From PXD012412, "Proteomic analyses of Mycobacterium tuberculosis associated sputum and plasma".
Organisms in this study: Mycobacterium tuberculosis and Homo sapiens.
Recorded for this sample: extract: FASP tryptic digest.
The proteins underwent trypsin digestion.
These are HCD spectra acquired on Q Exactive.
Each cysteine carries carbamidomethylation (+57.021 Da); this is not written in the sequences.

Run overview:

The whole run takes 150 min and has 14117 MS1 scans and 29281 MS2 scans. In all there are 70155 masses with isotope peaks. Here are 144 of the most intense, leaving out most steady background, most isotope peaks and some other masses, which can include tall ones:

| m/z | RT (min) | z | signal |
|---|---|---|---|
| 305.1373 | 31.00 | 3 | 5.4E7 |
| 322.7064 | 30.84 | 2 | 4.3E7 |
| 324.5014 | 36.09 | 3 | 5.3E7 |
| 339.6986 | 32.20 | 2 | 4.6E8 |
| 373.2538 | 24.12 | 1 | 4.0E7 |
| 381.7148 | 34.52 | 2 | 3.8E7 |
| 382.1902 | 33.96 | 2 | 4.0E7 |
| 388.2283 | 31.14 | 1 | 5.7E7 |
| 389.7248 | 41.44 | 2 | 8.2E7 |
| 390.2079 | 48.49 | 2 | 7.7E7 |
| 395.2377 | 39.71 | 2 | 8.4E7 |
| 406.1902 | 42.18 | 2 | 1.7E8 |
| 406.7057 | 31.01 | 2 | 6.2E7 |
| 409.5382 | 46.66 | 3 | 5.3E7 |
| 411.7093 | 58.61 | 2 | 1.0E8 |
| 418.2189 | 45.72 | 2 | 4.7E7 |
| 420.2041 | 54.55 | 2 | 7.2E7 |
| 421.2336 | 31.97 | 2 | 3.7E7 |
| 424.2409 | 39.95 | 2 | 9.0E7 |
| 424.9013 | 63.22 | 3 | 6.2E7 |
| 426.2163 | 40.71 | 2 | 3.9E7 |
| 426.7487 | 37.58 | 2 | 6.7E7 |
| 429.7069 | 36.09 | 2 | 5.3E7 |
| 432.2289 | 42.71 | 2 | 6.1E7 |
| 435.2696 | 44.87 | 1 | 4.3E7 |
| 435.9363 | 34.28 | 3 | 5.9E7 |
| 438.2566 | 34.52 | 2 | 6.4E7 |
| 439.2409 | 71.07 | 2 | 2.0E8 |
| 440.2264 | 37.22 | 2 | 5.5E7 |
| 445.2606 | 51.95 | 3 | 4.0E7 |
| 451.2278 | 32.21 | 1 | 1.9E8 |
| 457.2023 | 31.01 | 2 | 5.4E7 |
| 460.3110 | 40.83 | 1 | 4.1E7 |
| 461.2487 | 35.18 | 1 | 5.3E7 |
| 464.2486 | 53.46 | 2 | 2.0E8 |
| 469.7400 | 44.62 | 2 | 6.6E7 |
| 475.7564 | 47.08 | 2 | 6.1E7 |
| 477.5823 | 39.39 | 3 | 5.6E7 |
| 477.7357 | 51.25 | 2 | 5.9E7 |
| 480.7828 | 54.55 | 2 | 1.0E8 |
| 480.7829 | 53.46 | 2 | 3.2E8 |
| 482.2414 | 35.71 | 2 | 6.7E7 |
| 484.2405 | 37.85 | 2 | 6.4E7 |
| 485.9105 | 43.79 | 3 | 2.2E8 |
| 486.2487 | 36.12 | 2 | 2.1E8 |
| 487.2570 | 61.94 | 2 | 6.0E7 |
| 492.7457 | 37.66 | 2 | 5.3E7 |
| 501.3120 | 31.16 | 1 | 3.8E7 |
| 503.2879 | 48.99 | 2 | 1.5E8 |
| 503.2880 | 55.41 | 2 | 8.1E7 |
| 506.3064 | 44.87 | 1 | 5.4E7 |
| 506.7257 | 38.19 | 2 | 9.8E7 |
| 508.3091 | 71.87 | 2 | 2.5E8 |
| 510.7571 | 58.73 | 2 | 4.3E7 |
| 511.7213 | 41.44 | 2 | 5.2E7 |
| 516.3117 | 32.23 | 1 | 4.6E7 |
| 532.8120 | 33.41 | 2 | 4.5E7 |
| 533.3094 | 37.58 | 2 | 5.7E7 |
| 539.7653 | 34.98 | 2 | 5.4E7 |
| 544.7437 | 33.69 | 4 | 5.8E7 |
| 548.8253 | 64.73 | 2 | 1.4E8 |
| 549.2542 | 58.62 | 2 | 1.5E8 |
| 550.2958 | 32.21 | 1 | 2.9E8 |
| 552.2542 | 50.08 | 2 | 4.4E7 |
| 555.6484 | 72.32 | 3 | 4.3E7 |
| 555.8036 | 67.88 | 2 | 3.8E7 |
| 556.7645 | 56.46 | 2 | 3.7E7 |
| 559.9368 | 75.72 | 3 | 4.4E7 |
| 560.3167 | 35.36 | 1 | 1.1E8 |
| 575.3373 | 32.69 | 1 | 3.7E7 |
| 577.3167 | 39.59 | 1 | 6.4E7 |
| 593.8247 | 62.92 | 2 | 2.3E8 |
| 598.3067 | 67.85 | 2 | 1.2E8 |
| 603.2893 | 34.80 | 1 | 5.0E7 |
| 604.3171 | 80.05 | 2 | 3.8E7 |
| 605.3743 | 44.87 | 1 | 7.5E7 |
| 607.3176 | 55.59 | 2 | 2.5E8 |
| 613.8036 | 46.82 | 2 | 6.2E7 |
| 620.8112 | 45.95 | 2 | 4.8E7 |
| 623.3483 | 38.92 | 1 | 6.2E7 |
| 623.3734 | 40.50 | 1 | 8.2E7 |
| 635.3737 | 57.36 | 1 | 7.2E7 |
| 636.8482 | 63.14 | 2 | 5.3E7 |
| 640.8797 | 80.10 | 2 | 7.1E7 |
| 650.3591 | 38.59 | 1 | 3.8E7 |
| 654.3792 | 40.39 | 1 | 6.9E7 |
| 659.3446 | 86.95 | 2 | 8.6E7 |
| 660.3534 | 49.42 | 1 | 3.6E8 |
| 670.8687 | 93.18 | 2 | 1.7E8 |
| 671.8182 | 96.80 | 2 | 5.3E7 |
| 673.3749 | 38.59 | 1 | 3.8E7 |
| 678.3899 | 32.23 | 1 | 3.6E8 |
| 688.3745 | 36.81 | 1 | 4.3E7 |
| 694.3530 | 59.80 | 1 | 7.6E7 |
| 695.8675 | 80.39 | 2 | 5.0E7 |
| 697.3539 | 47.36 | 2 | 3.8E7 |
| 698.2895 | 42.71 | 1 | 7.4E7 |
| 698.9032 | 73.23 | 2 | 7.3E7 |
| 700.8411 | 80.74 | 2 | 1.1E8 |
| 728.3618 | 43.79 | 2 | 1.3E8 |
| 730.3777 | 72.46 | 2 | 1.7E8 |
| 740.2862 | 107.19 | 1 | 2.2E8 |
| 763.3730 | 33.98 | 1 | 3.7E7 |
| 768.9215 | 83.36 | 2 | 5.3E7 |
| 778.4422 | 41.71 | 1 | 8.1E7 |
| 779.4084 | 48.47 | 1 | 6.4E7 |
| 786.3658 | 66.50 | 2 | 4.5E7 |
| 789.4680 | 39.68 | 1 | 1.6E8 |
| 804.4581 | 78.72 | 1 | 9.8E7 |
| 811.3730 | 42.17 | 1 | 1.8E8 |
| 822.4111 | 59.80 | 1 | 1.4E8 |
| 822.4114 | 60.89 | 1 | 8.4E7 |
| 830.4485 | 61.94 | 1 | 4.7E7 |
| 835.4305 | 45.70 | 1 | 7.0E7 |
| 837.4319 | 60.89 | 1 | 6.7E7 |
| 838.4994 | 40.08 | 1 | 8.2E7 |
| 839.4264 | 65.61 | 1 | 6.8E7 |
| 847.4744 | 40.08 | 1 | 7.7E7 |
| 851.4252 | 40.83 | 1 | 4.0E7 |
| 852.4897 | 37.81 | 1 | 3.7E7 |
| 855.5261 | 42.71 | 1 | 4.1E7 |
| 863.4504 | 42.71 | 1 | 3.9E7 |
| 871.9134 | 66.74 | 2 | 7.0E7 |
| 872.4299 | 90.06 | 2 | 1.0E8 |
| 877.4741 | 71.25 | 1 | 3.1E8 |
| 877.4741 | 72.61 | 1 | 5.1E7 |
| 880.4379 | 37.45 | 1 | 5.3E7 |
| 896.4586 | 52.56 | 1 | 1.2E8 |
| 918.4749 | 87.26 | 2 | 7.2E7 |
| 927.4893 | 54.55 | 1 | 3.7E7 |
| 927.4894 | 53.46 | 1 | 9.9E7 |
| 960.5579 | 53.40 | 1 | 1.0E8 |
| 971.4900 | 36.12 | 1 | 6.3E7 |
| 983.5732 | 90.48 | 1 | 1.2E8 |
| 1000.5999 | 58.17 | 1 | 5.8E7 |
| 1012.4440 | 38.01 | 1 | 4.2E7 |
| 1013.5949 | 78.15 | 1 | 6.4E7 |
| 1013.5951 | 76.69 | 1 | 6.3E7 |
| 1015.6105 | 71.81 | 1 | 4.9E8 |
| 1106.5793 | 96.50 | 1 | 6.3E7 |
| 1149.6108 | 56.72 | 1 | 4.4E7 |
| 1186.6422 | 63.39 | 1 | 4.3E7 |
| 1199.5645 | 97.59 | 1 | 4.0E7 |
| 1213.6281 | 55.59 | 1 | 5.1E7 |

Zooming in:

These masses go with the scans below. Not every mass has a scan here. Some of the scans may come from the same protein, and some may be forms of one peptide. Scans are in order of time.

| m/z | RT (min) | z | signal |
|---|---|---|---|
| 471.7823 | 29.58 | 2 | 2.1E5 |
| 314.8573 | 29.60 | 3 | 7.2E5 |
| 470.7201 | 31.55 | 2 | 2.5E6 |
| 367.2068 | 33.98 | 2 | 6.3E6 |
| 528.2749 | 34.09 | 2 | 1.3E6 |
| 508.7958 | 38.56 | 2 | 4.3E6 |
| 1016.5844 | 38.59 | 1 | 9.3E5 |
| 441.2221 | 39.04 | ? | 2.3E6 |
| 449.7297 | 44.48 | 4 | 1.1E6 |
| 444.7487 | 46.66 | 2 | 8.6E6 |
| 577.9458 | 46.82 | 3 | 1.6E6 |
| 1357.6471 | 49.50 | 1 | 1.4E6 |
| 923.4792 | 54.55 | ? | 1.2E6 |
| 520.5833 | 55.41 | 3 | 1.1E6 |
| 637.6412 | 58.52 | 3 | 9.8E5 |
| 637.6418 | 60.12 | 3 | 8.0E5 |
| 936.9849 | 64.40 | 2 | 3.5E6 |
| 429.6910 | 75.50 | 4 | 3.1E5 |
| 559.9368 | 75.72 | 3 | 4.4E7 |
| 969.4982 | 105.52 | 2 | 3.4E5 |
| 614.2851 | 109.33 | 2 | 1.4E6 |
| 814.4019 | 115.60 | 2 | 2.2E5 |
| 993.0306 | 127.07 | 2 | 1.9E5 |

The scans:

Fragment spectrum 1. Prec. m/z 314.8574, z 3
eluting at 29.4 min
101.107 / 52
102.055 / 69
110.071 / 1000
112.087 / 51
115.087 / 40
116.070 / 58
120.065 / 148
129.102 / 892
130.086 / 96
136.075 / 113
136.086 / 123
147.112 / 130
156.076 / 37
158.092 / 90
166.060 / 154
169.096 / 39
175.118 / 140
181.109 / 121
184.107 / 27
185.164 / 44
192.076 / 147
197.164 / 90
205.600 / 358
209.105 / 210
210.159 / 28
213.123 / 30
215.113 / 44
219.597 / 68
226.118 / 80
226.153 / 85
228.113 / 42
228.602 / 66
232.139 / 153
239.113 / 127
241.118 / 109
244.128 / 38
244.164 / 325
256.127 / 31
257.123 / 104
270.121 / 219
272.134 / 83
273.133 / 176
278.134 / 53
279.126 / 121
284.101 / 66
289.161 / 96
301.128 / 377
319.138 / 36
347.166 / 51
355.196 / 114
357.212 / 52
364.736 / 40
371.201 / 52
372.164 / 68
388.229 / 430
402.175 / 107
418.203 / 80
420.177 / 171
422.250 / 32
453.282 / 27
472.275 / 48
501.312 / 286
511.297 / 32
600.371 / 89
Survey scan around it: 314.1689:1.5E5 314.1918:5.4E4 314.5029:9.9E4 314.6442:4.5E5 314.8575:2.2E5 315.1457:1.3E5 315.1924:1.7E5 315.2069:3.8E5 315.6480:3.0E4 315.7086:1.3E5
Top hit: VDKKVEPK, 90%
Source protein: Immunoglobulin gamma-1 heavy chain (P0DOX5) (or a close relative)
Ion assignments: 101.107 is imm K, 102.055 is imm E, 129.102 is y1-H2O, 130.086 is y1-NH3, 147.112 is y1, 226.153 is y2-H2O, 244.164 is y2, 355.196 is y3-H2O, 364.736 is y6++, 422.250 is y7++, 453.282 is b4-H2O, 472.275 is y4, 600.371 is y5

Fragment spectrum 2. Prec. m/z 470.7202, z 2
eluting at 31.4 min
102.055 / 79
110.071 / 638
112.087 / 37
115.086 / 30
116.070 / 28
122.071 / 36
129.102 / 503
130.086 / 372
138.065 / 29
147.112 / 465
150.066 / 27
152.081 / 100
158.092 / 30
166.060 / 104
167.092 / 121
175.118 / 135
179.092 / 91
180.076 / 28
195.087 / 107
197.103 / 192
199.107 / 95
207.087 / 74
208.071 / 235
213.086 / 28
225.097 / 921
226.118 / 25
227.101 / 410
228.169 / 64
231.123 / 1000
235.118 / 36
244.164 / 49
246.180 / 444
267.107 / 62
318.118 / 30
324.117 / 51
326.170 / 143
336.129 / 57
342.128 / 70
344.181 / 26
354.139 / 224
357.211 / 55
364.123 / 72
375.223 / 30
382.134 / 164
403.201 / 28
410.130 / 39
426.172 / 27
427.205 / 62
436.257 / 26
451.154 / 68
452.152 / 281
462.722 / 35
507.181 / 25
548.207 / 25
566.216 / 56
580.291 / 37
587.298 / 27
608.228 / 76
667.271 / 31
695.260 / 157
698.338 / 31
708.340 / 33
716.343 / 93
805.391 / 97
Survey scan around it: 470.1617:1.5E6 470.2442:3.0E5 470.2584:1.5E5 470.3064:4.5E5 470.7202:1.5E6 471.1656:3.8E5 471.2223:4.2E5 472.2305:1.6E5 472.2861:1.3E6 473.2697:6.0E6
Top hit: SHEDPEVK, 99%
Source protein: Immunoglobulin gamma-1 heavy chain (P0DOX5) (or a close relative)
Ion assignments: 102.055 is imm E, 110.071 is imm H, 129.102 is y1-H2O, 130.086 is y1-NH3, 147.112 is y1, 197.103 is a2, 199.107 is internal PE-CO, 207.087 is b2-H2O, 213.086 is internal DP, 225.097 is b2, 227.101 is internal PE, 228.169 is y2-H2O, 246.180 is y2, 267.107 is internal HE, 324.117 is internal EDP-H2O, 326.170 is internal PEV, 336.129 is b3-H2O, 342.128 is internal EDP, 354.139 is b3, 357.211 is y3-H2O, 364.123 is internal HED-H2O, 375.223 is y3, 382.134 is internal HED, 427.205 is y7++, 451.154 is b4-H2O, 548.207 is b5-H2O, 566.216 is b5, 587.298 is y5, 695.260 is b6, 698.338 is y6-H2O, 716.343 is y6

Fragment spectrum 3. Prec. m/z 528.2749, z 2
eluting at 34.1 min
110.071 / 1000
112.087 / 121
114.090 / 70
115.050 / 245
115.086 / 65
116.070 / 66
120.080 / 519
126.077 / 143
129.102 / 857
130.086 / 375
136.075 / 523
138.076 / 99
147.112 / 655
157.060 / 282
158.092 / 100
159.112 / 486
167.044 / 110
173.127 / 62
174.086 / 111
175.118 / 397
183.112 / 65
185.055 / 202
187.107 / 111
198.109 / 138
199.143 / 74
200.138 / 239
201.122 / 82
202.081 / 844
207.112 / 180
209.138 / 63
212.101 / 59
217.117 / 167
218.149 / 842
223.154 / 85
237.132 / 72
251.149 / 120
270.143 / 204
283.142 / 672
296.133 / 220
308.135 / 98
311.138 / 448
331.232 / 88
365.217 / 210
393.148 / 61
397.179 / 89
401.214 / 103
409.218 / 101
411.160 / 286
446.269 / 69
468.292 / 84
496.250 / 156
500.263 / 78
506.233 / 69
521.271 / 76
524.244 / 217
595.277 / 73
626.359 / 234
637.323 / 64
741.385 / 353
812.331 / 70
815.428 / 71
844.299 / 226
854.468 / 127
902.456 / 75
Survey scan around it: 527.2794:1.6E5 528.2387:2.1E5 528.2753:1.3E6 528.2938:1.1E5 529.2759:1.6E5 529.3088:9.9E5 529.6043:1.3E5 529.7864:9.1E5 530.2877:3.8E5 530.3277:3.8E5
Top hit: SNIDGTHIAK, 99%
Source protein: Glucose-6-phosphate isomerase (GPI, P06744)
Ion assignments: 110.071 is imm H, 129.102 is y1-H2O, 130.086 is y1-NH3, 147.112 is y1, 174.086 is a2, 185.055 is b2-NH3, 200.138 is y2-H2O, 201.122 is y2-NH3, 202.081 is b2, 218.149 is y2, 296.133 is internal GTH, 331.232 is y3, 409.218 is internal GTHI, 411.160 is internal DGTH, 468.292 is y4, 626.359 is y6, 741.385 is y7, 854.468 is y8

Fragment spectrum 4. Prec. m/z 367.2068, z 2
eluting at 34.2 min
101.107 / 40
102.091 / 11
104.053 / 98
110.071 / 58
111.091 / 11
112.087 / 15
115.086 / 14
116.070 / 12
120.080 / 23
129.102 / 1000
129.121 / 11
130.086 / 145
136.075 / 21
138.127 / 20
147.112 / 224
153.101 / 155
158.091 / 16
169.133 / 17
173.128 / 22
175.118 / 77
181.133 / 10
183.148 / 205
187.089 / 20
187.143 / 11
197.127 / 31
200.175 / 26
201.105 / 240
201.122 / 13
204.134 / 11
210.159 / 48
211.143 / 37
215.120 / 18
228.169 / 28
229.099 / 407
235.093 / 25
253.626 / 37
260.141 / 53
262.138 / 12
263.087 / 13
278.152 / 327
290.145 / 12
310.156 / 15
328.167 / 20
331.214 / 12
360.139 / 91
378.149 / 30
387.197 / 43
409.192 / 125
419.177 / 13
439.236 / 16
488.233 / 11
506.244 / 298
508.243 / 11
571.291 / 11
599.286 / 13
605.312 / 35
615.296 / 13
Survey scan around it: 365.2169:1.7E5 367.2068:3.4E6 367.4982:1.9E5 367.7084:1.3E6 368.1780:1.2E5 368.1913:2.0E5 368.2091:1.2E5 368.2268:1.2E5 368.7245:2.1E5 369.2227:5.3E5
Top hit: not identified

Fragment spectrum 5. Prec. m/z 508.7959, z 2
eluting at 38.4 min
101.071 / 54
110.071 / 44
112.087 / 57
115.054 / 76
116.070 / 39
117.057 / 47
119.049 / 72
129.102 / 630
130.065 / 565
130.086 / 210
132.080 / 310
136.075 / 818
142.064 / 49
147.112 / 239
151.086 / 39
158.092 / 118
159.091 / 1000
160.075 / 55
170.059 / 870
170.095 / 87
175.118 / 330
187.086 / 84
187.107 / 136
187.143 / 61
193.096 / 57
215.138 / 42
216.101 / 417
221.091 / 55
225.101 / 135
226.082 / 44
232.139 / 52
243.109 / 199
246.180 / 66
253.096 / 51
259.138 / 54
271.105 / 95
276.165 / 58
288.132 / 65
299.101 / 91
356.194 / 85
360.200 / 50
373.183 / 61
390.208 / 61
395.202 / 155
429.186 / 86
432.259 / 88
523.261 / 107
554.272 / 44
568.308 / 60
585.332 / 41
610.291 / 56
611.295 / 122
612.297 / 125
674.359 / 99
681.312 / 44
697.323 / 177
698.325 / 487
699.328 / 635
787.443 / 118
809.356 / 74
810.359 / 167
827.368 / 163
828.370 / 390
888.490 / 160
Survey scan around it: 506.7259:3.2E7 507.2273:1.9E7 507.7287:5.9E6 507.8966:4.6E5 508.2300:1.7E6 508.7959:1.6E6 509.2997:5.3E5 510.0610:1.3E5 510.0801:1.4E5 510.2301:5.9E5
Top hit: KTINQWVK, 99%
Source protein: Leukocyte elastase inhibitor (SERPINB1, P30740)
Ion assignments: 101.071 is imm Q, 129.102 is y1-H2O, 130.086 is y1-NH3, 147.112 is y1, 159.091 is imm W, 246.180 is y2, 432.259 is y3, 568.308 is b5-NH3, 585.332 is b5, 674.359 is y5, 787.443 is y6, 888.490 is y7

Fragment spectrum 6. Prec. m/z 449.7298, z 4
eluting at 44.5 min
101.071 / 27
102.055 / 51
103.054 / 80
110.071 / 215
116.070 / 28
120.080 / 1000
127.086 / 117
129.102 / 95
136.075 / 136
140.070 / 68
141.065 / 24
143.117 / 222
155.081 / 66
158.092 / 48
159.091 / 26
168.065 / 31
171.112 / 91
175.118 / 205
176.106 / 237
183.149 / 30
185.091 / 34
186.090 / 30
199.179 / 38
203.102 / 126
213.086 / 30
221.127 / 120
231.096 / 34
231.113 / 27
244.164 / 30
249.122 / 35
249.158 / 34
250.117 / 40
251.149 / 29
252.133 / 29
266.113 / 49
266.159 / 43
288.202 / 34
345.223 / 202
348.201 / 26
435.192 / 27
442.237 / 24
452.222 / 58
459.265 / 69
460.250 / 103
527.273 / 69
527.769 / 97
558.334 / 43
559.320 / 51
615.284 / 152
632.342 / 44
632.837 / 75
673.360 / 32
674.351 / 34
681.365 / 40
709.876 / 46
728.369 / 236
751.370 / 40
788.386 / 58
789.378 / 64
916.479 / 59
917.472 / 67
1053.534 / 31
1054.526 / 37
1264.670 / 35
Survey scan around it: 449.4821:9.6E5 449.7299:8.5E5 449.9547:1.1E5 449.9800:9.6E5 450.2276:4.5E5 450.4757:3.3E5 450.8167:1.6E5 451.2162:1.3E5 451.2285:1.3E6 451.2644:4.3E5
Top hit: FTEGPPLHKDDVN(+0.98)GIR, 95%
Source protein: Matrix metalloproteinase-9 (MMP9, P14780)
Ion assignments: 102.055 is imm E, 110.071 is imm H, 120.080 is imm F, 127.086 is internal GP-CO, 143.117 is internal GI-CO, 155.081 is internal GP, 158.092 is y1-NH3, 171.112 is internal GI, 175.118 is y1, 203.102 is internal TE-CO, 213.086 is internal TE-H2O, 221.127 is a2, 231.096 is internal TE, 231.113 is b2-H2O, 249.122 is b2, 251.149 is internal LH, 252.133 is internal GPP, 266.159 is internal HK, 288.202 is y2, 345.223 is y3, 348.201 is internal PLH, 435.192 is b4, 460.250 is y4, 527.769 is y9++, 559.320 is y5, 632.837 is y11++, 674.351 is y6, 681.365 is y12++, 709.876 is y13++, 789.378 is y7, 917.472 is y8, 1054.526 is y9, 1264.670 is y11

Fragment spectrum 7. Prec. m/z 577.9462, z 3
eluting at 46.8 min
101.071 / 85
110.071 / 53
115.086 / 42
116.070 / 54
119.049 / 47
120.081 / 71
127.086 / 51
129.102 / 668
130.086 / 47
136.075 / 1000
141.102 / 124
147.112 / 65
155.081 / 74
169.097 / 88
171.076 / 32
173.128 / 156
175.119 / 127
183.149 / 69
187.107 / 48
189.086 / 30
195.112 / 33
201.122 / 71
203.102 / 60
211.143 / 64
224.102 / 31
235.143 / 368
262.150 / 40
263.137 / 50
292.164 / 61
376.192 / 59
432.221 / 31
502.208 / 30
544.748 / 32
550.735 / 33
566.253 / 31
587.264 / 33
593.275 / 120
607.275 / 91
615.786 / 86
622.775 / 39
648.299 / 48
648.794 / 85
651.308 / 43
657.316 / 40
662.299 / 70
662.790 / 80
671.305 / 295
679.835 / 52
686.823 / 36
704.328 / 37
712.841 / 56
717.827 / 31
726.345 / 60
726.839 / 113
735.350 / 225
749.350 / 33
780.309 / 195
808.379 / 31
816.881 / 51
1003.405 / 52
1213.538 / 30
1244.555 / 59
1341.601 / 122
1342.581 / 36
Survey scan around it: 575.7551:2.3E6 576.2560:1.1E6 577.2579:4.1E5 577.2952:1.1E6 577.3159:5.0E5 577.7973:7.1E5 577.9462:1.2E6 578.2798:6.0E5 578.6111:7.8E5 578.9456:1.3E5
Top hit: MERAGPAGEEGGAREGR via the M+2 peak, 35%; alternatively TSFTSVSRSGGGGGGGFGR via the M+1 peak, 5%
Source protein: Isoform 1 of ADP-ribosylation factor-like protein 6-interacting protein 4 (ARL6IP4, Q66PJ3-1) (or a close relative), if the peptide is right
Ion assignments under the best match: 175.119 is y1, 544.748 is y11++, 593.275 is y12++, 607.275 is b13++, 648.299 is y14-H2O++, 648.794 is y14-NH3++, 657.316 is y14++, 726.345 is y15-H2O++, 726.839 is y15-NH3++, 735.350 is y15++, 1213.538 is b13

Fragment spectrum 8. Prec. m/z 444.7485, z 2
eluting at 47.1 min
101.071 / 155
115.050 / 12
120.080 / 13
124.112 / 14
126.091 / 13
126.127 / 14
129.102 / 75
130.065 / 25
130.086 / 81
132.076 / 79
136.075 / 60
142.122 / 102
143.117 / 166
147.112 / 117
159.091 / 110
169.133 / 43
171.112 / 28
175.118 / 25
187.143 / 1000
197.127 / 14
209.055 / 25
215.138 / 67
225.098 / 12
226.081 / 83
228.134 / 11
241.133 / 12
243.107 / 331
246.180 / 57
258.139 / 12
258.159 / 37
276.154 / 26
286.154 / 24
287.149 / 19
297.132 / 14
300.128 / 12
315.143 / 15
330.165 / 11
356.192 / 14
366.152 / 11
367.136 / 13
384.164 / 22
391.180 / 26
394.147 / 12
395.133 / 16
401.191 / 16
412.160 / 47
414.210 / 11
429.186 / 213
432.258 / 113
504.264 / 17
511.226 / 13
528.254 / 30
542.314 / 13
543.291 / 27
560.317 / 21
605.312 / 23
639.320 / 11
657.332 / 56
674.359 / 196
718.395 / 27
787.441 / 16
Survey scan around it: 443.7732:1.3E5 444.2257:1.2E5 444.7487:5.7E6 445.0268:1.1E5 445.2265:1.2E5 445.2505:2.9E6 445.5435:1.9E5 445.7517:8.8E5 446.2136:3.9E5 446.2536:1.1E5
Against scan 5, this peptide measures about 128.09 Da lighter. Shared peaks include that scan's y1, y2, y3, y5 and y6.
Top hit: TINQWVK, 99%
Source protein: Leukocyte elastase inhibitor (SERPINB1, P30740)
Ion assignments: 101.071 is imm Q, 129.102 is y1-H2O, 130.086 is y1-NH3, 147.112 is y1, 159.091 is imm W, 187.143 is a2, 197.127 is b2-H2O, 215.138 is b2, 228.134 is internal IN, 243.107 is internal NQ, 246.180 is y2, 258.159 is internal WV-CO, 286.154 is internal WV, 287.149 is internal QW-CO, 315.143 is internal QW, 356.192 is internal INQ, 414.210 is internal QWV, 429.186 is internal NQW, 432.258 is y3, 528.254 is internal NQWV, 543.291 is y4-NH3, 560.317 is y4, 657.332 is y5-NH3, 674.359 is y5, 787.441 is y6

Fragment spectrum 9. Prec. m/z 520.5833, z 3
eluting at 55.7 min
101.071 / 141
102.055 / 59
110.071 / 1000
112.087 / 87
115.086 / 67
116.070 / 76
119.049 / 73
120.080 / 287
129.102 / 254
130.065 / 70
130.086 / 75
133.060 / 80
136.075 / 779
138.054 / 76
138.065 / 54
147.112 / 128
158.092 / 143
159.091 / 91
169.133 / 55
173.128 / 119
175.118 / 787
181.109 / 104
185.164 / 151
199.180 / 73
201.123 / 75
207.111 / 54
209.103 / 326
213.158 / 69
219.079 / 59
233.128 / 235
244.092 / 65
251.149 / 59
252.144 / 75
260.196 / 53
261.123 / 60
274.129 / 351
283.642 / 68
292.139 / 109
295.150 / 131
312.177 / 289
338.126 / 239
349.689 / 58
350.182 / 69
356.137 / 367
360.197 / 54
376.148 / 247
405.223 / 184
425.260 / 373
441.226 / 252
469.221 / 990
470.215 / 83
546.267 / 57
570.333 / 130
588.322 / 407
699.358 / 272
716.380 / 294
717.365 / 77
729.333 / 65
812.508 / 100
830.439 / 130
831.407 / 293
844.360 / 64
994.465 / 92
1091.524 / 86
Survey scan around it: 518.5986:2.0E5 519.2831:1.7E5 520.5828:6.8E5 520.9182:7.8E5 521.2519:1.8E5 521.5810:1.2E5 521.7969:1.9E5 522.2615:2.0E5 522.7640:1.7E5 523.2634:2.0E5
Top hit: HAM(+15.99)LPYDQYLHR, 99%
Source protein: Glucose-6-phosphate isomerase (GPI, P06744)
Ion assignments: 101.071 is imm Q, 110.071 is imm H, 112.087 is imm R-NH3, 136.075 is imm Y, 158.092 is y1-NH3, 175.118 is y1, 181.109 is a2, 209.103 is b2, 219.079 is internal AM(+15.99), 233.128 is internal PY-CO, 244.092 is internal DQ, 251.149 is internal LH, 261.123 is internal PY, 283.642 is b5++, 292.139 is b3-CH4SO, 295.150 is y2-NH3, 312.177 is y2, 338.126 is b3-H2O, 350.182 is y5-NH3++, 356.137 is b3, 376.148 is internal PYD, 405.223 is b4-CH4SO, 425.260 is y3, 441.226 is a4, 469.221 is b4, 546.267 is y8++, 588.322 is y4, 699.358 is y5-NH3, 716.380 is y5, 729.333 is b6, 831.407 is y6, 844.360 is b7, 994.465 is y7, 1091.524 is y8

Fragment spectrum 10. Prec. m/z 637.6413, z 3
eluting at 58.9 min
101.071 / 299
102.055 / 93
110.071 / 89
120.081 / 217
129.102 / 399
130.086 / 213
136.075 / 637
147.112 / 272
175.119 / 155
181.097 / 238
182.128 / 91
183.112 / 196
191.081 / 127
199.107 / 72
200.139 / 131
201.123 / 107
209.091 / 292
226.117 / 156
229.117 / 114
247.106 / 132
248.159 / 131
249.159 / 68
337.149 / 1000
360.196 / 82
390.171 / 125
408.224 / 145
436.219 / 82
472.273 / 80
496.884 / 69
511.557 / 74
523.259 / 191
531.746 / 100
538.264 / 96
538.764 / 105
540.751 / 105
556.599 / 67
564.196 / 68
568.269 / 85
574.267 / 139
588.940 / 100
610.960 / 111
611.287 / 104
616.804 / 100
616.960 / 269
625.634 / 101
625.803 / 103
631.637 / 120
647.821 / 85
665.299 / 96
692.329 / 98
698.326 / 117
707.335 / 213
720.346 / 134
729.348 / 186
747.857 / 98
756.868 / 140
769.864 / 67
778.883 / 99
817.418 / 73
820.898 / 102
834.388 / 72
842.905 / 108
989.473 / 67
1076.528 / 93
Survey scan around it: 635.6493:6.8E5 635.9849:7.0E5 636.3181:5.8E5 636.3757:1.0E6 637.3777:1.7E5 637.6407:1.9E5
Top hit: EPQVYTLPPSRDELTK with a calcium ion in place of two protons (+37.947 Da) (unlocalised), 40%
Source protein: Immunoglobulin gamma-1 heavy chain (P0DOX5) (or a close relative), if the peptide is right
Ion assignments: 101.071 is imm Q, 102.055 is a1, 129.102 is y1-H2O, 130.086 is y1-NH3, 136.075 is imm Y, 147.112 is y1, 199.107 is a2, 209.091 is b2-H2O, 226.117 is internal PQ, 248.159 is y2, 337.149 is b3-H2O, 436.219 is b4-H2O, 472.273 is y4-H2O, 531.746 is y9-H2O++, 540.751 is y9++, 631.637 is p-H2O+++, 647.821 is y11++, 720.346 is y12-H2O++, 729.348 is y12++, 778.883 is y13++, 842.905 is y14++

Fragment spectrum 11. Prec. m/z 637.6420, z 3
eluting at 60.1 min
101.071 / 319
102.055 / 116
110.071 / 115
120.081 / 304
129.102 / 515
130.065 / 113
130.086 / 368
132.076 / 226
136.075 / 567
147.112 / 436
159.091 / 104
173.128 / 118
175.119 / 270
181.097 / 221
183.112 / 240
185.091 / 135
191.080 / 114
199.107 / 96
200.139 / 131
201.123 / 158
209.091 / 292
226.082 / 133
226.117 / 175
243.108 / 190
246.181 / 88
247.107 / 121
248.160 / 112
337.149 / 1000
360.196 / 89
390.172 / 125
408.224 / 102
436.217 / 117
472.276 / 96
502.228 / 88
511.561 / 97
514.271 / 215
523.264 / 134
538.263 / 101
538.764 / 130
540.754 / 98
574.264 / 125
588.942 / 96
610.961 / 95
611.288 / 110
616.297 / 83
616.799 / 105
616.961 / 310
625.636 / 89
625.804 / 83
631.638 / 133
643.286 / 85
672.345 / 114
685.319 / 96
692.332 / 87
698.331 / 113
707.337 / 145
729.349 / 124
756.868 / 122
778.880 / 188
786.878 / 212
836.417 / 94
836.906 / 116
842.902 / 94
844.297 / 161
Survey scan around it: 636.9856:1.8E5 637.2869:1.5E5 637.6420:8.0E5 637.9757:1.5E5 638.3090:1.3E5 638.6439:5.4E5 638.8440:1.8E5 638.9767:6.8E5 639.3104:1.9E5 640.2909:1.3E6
Top hit: EPQVYTLPPSRDELTK and a calcium ion in place of two protons (+37.947 Da), position not fixed by the fragments, 40%
Source protein: Immunoglobulin gamma-1 heavy chain (P0DOX5) (or a close relative), if the peptide is right
Ion assignments: 101.071 is imm Q, 102.055 is a1, 129.102 is y1-H2O, 130.086 is y1-NH3, 136.075 is imm Y, 147.112 is y1, 199.107 is a2, 209.091 is b2-H2O, 248.160 is y2, 337.149 is b3-H2O, 436.217 is b4-H2O, 472.276 is y4-H2O, 540.754 is y9++, 631.638 is p-H2O+++, 729.349 is y12++, 778.880 is y13++, 842.902 is y14++

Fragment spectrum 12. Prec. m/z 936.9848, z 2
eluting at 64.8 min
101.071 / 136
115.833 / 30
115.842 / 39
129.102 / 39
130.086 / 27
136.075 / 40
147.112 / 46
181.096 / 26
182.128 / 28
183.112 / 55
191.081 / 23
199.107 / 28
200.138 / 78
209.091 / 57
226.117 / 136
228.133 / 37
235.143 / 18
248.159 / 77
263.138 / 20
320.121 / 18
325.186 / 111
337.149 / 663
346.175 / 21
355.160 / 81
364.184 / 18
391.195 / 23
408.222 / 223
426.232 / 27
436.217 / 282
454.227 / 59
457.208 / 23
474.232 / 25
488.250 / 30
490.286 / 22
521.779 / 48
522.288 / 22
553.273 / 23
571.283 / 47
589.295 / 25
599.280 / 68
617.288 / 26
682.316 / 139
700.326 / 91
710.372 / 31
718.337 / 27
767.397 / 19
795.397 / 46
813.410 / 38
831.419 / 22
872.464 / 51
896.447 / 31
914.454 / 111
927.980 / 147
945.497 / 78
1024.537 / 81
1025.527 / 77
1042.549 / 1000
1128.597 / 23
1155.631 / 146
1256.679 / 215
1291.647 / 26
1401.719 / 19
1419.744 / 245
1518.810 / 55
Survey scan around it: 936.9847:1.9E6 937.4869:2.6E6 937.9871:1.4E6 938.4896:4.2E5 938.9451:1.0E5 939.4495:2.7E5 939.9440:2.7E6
Top hit: EPQVYTLPPSRDELTK, 99%
Source protein: Immunoglobulin gamma-1 heavy chain (P0DOX5) (or a close relative)
Ion assignments: 101.071 is imm Q, 129.102 is y1-H2O, 130.086 is y1-NH3, 136.075 is imm Y, 147.112 is y1, 199.107 is a2, 200.138 is internal QV-CO, 209.091 is b2-H2O, 226.117 is internal PQ, 228.133 is internal QV, 235.143 is internal VY-CO, 248.159 is y2, 263.138 is internal VY, 325.186 is internal PQV, 337.149 is b3-H2O, 346.175 is internal VYT-H2O, 355.160 is b3, 364.184 is internal VYT, 391.195 is internal QVY, 426.232 is a4, 436.217 is b4-H2O, 454.227 is b4, 488.250 is internal PQVY, 490.286 is y4, 521.779 is y9++, 553.273 is internal PPSRD, 589.295 is a5, 599.280 is b5-H2O, 617.288 is b5, 682.316 is internal PPSRDE, 700.326 is b6-H2O, 710.372 is y12++, 718.337 is b6, 813.410 is b14++, 831.419 is b7, 872.464 is y15++, 927.980 is p-H2O++, 945.497 is y8, 1024.537 is y9-H2O, 1025.527 is b9, 1042.549 is y9, 1155.631 is y10, 1256.679 is y11, 1419.744 is y12, 1518.810 is y13

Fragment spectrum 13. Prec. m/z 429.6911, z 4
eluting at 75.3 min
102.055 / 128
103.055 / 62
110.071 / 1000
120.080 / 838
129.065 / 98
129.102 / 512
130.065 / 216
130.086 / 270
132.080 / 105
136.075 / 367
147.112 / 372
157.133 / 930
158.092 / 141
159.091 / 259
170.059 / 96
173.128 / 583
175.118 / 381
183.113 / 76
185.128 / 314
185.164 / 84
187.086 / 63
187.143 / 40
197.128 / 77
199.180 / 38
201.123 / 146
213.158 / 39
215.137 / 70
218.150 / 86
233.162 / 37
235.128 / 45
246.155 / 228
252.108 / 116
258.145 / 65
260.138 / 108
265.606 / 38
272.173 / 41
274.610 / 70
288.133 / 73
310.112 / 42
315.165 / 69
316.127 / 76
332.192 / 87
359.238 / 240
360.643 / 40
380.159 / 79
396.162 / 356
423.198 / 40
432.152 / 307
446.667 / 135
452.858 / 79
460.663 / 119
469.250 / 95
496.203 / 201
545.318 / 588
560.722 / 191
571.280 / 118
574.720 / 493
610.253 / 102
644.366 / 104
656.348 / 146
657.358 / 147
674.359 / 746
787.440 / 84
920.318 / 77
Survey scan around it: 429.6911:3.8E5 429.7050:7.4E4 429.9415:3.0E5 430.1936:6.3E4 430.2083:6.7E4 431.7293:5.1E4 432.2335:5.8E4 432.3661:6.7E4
Top hit: FNWYVDGVEVHNAK with a calcium ion in place of two protons (+37.947 Da) (unlocalised), 40%
Source protein: Immunoglobulin gamma-1 heavy chain (P0DOX5) (or a close relative), if the peptide is right
Ion assignments: 102.055 is imm E, 110.071 is imm H, 120.080 is imm F, 129.102 is y1-H2O, 130.086 is y1-NH3, 136.075 is imm Y, 147.112 is y1, 159.091 is imm W, 201.123 is y2-NH3, 218.150 is y2, 235.128 is y4++, 315.165 is y3-NH3, 332.192 is y3, 469.250 is y4, 920.318 is b7

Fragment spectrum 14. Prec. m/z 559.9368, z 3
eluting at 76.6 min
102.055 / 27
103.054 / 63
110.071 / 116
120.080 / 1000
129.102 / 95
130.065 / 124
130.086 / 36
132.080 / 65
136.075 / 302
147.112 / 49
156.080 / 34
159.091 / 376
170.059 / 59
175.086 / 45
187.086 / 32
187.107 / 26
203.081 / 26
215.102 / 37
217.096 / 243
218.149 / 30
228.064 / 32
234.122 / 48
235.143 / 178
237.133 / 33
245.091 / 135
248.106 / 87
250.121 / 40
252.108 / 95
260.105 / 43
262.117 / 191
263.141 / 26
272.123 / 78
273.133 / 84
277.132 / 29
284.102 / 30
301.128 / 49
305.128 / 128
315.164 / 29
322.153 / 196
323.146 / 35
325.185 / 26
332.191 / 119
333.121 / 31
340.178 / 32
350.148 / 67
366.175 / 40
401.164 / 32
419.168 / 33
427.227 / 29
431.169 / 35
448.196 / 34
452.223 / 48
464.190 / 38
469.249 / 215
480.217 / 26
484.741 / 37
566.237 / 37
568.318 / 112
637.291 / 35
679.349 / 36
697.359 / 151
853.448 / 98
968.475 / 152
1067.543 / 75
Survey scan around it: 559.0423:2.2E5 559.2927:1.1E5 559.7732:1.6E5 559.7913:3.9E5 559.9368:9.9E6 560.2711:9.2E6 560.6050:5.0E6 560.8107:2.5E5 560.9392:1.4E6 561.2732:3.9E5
Top hit: FNWYVDGVEVHNAK, 99%
Source protein: Immunoglobulin gamma-1 heavy chain (P0DOX5) (or a close relative)
Ion assignments: 102.055 is imm E, 110.071 is imm H, 120.080 is imm F, 129.102 is y1-H2O, 130.086 is y1-NH3, 136.075 is imm Y, 147.112 is y1, 159.091 is imm W, 187.107 is internal VD-CO, 215.102 is internal VD, 218.149 is y2, 234.122 is a2, 237.133 is internal VH, 245.091 is b2-NH3, 252.108 is internal HN, 262.117 is b2, 272.123 is internal VDG, 273.133 is internal NW-CO, 301.128 is internal NW, 315.164 is y3-NH3, 322.153 is internal WY-CO, 323.146 is internal HNA, 332.191 is y3, 340.178 is y6-H2O++, 350.148 is internal WY, 366.175 is internal EVH, 401.164 is internal DGVE, 427.227 is y8++, 431.169 is b3-NH3, 448.196 is b3, 452.223 is y4-NH3, 464.190 is internal NWY, 469.249 is y4, 480.217 is internal EVHN, 484.741 is y9++, 568.318 is y5, 679.349 is y6-H2O, 697.359 is y6, 853.448 is y8, 968.475 is y9, 1067.543 is y10

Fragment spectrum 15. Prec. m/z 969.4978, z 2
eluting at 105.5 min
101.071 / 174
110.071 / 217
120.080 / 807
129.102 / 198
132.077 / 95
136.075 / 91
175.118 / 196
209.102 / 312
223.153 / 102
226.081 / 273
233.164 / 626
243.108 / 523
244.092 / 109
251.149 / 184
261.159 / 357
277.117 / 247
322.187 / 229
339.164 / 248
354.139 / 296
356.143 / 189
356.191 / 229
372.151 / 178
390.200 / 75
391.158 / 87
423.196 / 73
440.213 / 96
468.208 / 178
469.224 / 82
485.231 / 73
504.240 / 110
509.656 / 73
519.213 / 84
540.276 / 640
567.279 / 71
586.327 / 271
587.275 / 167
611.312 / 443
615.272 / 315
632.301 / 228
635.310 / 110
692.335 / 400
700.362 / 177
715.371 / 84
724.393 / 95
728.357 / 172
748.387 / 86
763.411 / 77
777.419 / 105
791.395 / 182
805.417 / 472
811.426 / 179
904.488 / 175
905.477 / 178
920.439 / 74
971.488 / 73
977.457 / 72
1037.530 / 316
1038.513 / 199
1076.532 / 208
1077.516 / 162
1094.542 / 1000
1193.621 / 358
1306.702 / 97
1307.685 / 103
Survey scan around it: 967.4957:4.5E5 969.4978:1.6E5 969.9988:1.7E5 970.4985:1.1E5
Top hit: LFENQLVGPESIAHIGDV, 99%
Source protein: Adipocyte plasma membrane-associated protein (APMAP, Q9HDC9)
Ion assignments: 101.071 is imm Q, 110.071 is imm H, 120.080 is imm F, 209.102 is internal AH, 223.153 is internal HI-CO, 226.081 is internal EN-H2O, 233.164 is a2, 243.108 is internal NQ, 244.092 is internal EN, 251.149 is internal HI, 261.159 is b2, 277.117 is internal FE, 322.187 is internal IAH, 354.139 is internal ENQ-H2O, 356.191 is internal NQL, 372.151 is internal ENQ, 390.200 is b3, 391.158 is internal FEN, 423.196 is internal HIGD, 485.231 is internal ENQL, 504.240 is b4, 540.276 is y5, 611.312 is y6, 615.272 is b5-NH3, 632.301 is b5, 635.310 is internal PESIAH, 724.393 is y7, 728.357 is b6-NH3, 811.426 is y8, 1037.530 is y10, 1076.532 is y11-H2O, 1094.542 is y11, 1193.621 is y12, 1306.702 is y13

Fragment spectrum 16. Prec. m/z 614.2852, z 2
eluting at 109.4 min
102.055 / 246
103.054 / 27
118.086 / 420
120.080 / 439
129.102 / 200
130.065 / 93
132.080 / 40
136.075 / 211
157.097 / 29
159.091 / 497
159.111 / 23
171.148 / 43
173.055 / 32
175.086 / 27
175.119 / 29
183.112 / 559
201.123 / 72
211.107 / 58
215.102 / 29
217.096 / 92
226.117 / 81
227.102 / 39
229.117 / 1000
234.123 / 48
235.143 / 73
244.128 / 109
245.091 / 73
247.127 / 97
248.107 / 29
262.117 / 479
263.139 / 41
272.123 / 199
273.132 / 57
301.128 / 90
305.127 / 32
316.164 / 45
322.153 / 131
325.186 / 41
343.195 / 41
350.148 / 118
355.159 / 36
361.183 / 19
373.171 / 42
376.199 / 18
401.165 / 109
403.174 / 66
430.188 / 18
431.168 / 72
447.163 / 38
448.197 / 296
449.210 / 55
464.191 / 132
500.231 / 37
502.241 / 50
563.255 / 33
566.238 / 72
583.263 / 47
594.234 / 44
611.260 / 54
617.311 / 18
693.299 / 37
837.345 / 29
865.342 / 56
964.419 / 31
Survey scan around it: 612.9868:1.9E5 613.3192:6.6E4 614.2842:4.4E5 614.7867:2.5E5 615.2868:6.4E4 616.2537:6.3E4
Against scan 14, this peptide measures about 450.23 Da lighter. The peaks in common include that scan's b2 and b3. Moved by the same mass: scan 14's y5 to 118.086 (y1 here), y6 to 247.127 (y2 here), y10 to 617.311 (y6 here).
Top hit: FNWYVDGVEV, 99%
Source protein: Immunoglobulin gamma-1 heavy chain (P0DOX5) (or a close relative)
Ion assignments: 102.055 is imm E, 118.086 is y1, 120.080 is imm F, 129.102 is internal GV-CO, 136.075 is imm Y, 157.097 is internal GV, 159.091 is imm W, 173.055 is internal DG, 215.102 is internal VD, 229.117 is y2-H2O, 234.123 is a2, 235.143 is internal YV-CO, 245.091 is b2-NH3, 247.127 is y2, 262.117 is b2, 263.139 is internal YV, 272.123 is internal VDG, 273.132 is internal NW-CO, 301.128 is internal NW, 322.153 is internal WY-CO, 350.148 is internal WY, 401.165 is internal DGVE, 430.188 is b3-H2O, 431.168 is b3-NH3, 448.197 is b3, 464.191 is internal NWY, 500.231 is y5-H2O, 583.263 is a4, 594.234 is b4-NH3, 611.260 is b4, 617.311 is y6, 693.299 is b5-NH3, 865.342 is b7-NH3, 964.419 is b8-NH3

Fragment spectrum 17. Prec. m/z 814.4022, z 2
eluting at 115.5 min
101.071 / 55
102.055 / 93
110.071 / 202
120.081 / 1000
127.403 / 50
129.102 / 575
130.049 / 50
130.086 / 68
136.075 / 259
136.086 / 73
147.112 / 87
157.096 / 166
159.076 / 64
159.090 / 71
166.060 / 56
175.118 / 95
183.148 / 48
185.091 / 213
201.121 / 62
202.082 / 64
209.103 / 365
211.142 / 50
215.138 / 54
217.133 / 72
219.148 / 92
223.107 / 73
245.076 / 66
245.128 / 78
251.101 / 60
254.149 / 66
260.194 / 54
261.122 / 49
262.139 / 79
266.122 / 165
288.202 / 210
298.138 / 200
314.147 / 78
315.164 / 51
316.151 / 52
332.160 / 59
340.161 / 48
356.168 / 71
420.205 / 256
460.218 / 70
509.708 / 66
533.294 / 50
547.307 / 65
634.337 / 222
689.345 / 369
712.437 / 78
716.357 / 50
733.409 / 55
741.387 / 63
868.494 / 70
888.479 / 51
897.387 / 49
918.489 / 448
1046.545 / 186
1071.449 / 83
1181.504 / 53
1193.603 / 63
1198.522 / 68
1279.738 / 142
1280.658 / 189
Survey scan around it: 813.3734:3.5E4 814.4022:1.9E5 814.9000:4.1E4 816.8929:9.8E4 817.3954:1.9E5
Top hit: YSPSFQGQVTISADK, 99%
Source protein: Immunoglobulin heavy variable 5-51 (IGHV5-51, A0A0C4DH38)
Ion assignments: 101.071 is imm Q, 120.081 is imm F, 129.102 is y1-H2O, 130.086 is y1-NH3, 136.075 is imm Y, 147.112 is y1, 157.096 is internal SP-CO, 159.076 is internal SA, 185.091 is internal SP, 201.121 is internal VT, 215.138 is internal TI, 223.107 is a2, 251.101 is b2, 262.139 is y2, 314.147 is internal QGQ, 315.164 is y3-H2O, 316.151 is y3-NH3, 332.160 is internal PSF, 420.205 is y4, 460.218 is internal PSFQ, 533.294 is y5, 634.337 is y6, 689.345 is y13++, 733.409 is y7, 918.489 is y9, 1046.545 is y10, 1193.603 is y11, 1280.658 is y12

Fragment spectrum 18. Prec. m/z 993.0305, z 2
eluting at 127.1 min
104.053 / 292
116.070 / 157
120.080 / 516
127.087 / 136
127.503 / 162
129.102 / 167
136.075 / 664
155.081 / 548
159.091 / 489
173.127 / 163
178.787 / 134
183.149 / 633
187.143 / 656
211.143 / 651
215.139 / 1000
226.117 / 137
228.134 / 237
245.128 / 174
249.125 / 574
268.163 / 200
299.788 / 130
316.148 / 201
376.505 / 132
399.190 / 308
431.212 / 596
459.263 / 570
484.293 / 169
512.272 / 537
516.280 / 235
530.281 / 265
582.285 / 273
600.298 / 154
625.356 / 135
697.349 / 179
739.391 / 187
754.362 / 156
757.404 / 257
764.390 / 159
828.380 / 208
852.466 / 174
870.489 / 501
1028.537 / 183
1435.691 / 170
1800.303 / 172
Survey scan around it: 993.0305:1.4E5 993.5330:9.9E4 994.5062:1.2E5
Top hit: TITDVINIGIGGSDLGPLMV, 90%
Source protein: Glucose-6-phosphate isomerase (GPI, P06744)
Ion assignments: 104.053 is imm M, 127.087 is internal GP-CO, 155.081 is internal GP, 183.149 is internal PL-CO, 187.143 is a2, 211.143 is internal PL, 215.139 is b2, 228.134 is internal IN, 249.125 is y2, 268.163 is internal LGP, 316.148 is internal TDV, 431.212 is b4, 459.263 is y4, 512.272 is b5-H2O, 516.280 is y5, 530.281 is b5, 625.356 is b6-H2O, 739.391 is b7-H2O, 757.404 is b7, 852.466 is b8-H2O, 870.489 is b8

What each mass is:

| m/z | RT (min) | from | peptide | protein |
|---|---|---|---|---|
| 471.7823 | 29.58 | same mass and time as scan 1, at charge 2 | VDKKVEPK | Immunoglobulin gamma-1 heavy chain (P0DOX5) (or a close relative) |
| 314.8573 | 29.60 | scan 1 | VDKKVEPK | Immunoglobulin gamma-1 heavy chain (P0DOX5) (or a close relative) |
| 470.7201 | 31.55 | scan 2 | SHEDPEVK | Immunoglobulin gamma-1 heavy chain (P0DOX5) (or a close relative) |
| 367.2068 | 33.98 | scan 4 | unknown | - |
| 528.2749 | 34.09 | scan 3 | SNIDGTHIAK | GPI |
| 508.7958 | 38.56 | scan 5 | KTINQWVK | SERPINB1 |
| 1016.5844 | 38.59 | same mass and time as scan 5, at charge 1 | KTINQWVK | SERPINB1 |
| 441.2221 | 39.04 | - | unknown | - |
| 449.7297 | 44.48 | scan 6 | FTEGPPLHKDDVN(+0.98)GIR | MMP9 |
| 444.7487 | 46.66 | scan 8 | TINQWVK | SERPINB1 |
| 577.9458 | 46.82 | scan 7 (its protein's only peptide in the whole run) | MERAGPAGEEGGAREGR via the M+2 peak (only a guess) | ARL6IP4 (or a close relative), if the peptide is right (rests on one peptide) |
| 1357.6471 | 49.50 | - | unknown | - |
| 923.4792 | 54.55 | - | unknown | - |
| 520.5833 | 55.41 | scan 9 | HAM(+15.99)LPYDQYLHR | GPI |
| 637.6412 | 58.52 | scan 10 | EPQVYTLPPSRDELTK and a calcium ion in place of two protons (+37.947 Da), position not fixed by the fragments (only a guess) | Immunoglobulin gamma-1 heavy chain (P0DOX5) (or a close relative), if the peptide is right |
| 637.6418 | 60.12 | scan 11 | EPQVYTLPPSRDELTK + a calcium ion in place of two protons (+37.947 Da) (site open) (only a guess) | Immunoglobulin gamma-1 heavy chain (P0DOX5) (or a close relative), if the peptide is right |
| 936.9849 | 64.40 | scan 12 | EPQVYTLPPSRDELTK | Immunoglobulin gamma-1 heavy chain (P0DOX5) (or a close relative) |
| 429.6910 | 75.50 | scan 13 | FNWYVDGVEVHNAK + a calcium ion in place of two protons (+37.947 Da) (site open) (only a guess) | Immunoglobulin gamma-1 heavy chain (P0DOX5) (or a close relative), if the peptide is right |
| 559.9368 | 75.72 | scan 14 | FNWYVDGVEVHNAK | Immunoglobulin gamma-1 heavy chain (P0DOX5) (or a close relative) |
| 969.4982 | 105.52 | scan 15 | LFENQLVGPESIAHIGDV | APMAP |
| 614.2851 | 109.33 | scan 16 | FNWYVDGVEV | Immunoglobulin gamma-1 heavy chain (P0DOX5) (or a close relative) |
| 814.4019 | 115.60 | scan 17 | YSPSFQGQVTISADK | IGHV5-51 |
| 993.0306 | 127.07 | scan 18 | TITDVINIGIGGSDLGPLMV | GPI |

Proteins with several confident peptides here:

- Scans 1, 2, 12, 14 and 16: 5 peptides of Immunoglobulin gamma-1 heavy chain (P0DOX5). These scans cover residues 213-220, 269-290 and 347-362 of its 449 residues. Each could also come from a close relative. Scans 10, 11 and 13 may belong here too.
- Scans 3, 9 and 18: 3 peptides of Glucose-6-phosphate isomerase (GPI, P06744). These scans cover residues 148-167, 185-194 and 336-347 of its 558 residues.
- Scans 5 and 8: 2 peptides of Leukocyte elastase inhibitor (SERPINB1, P30740). These scans cover residues 130-137 of its 379 residues.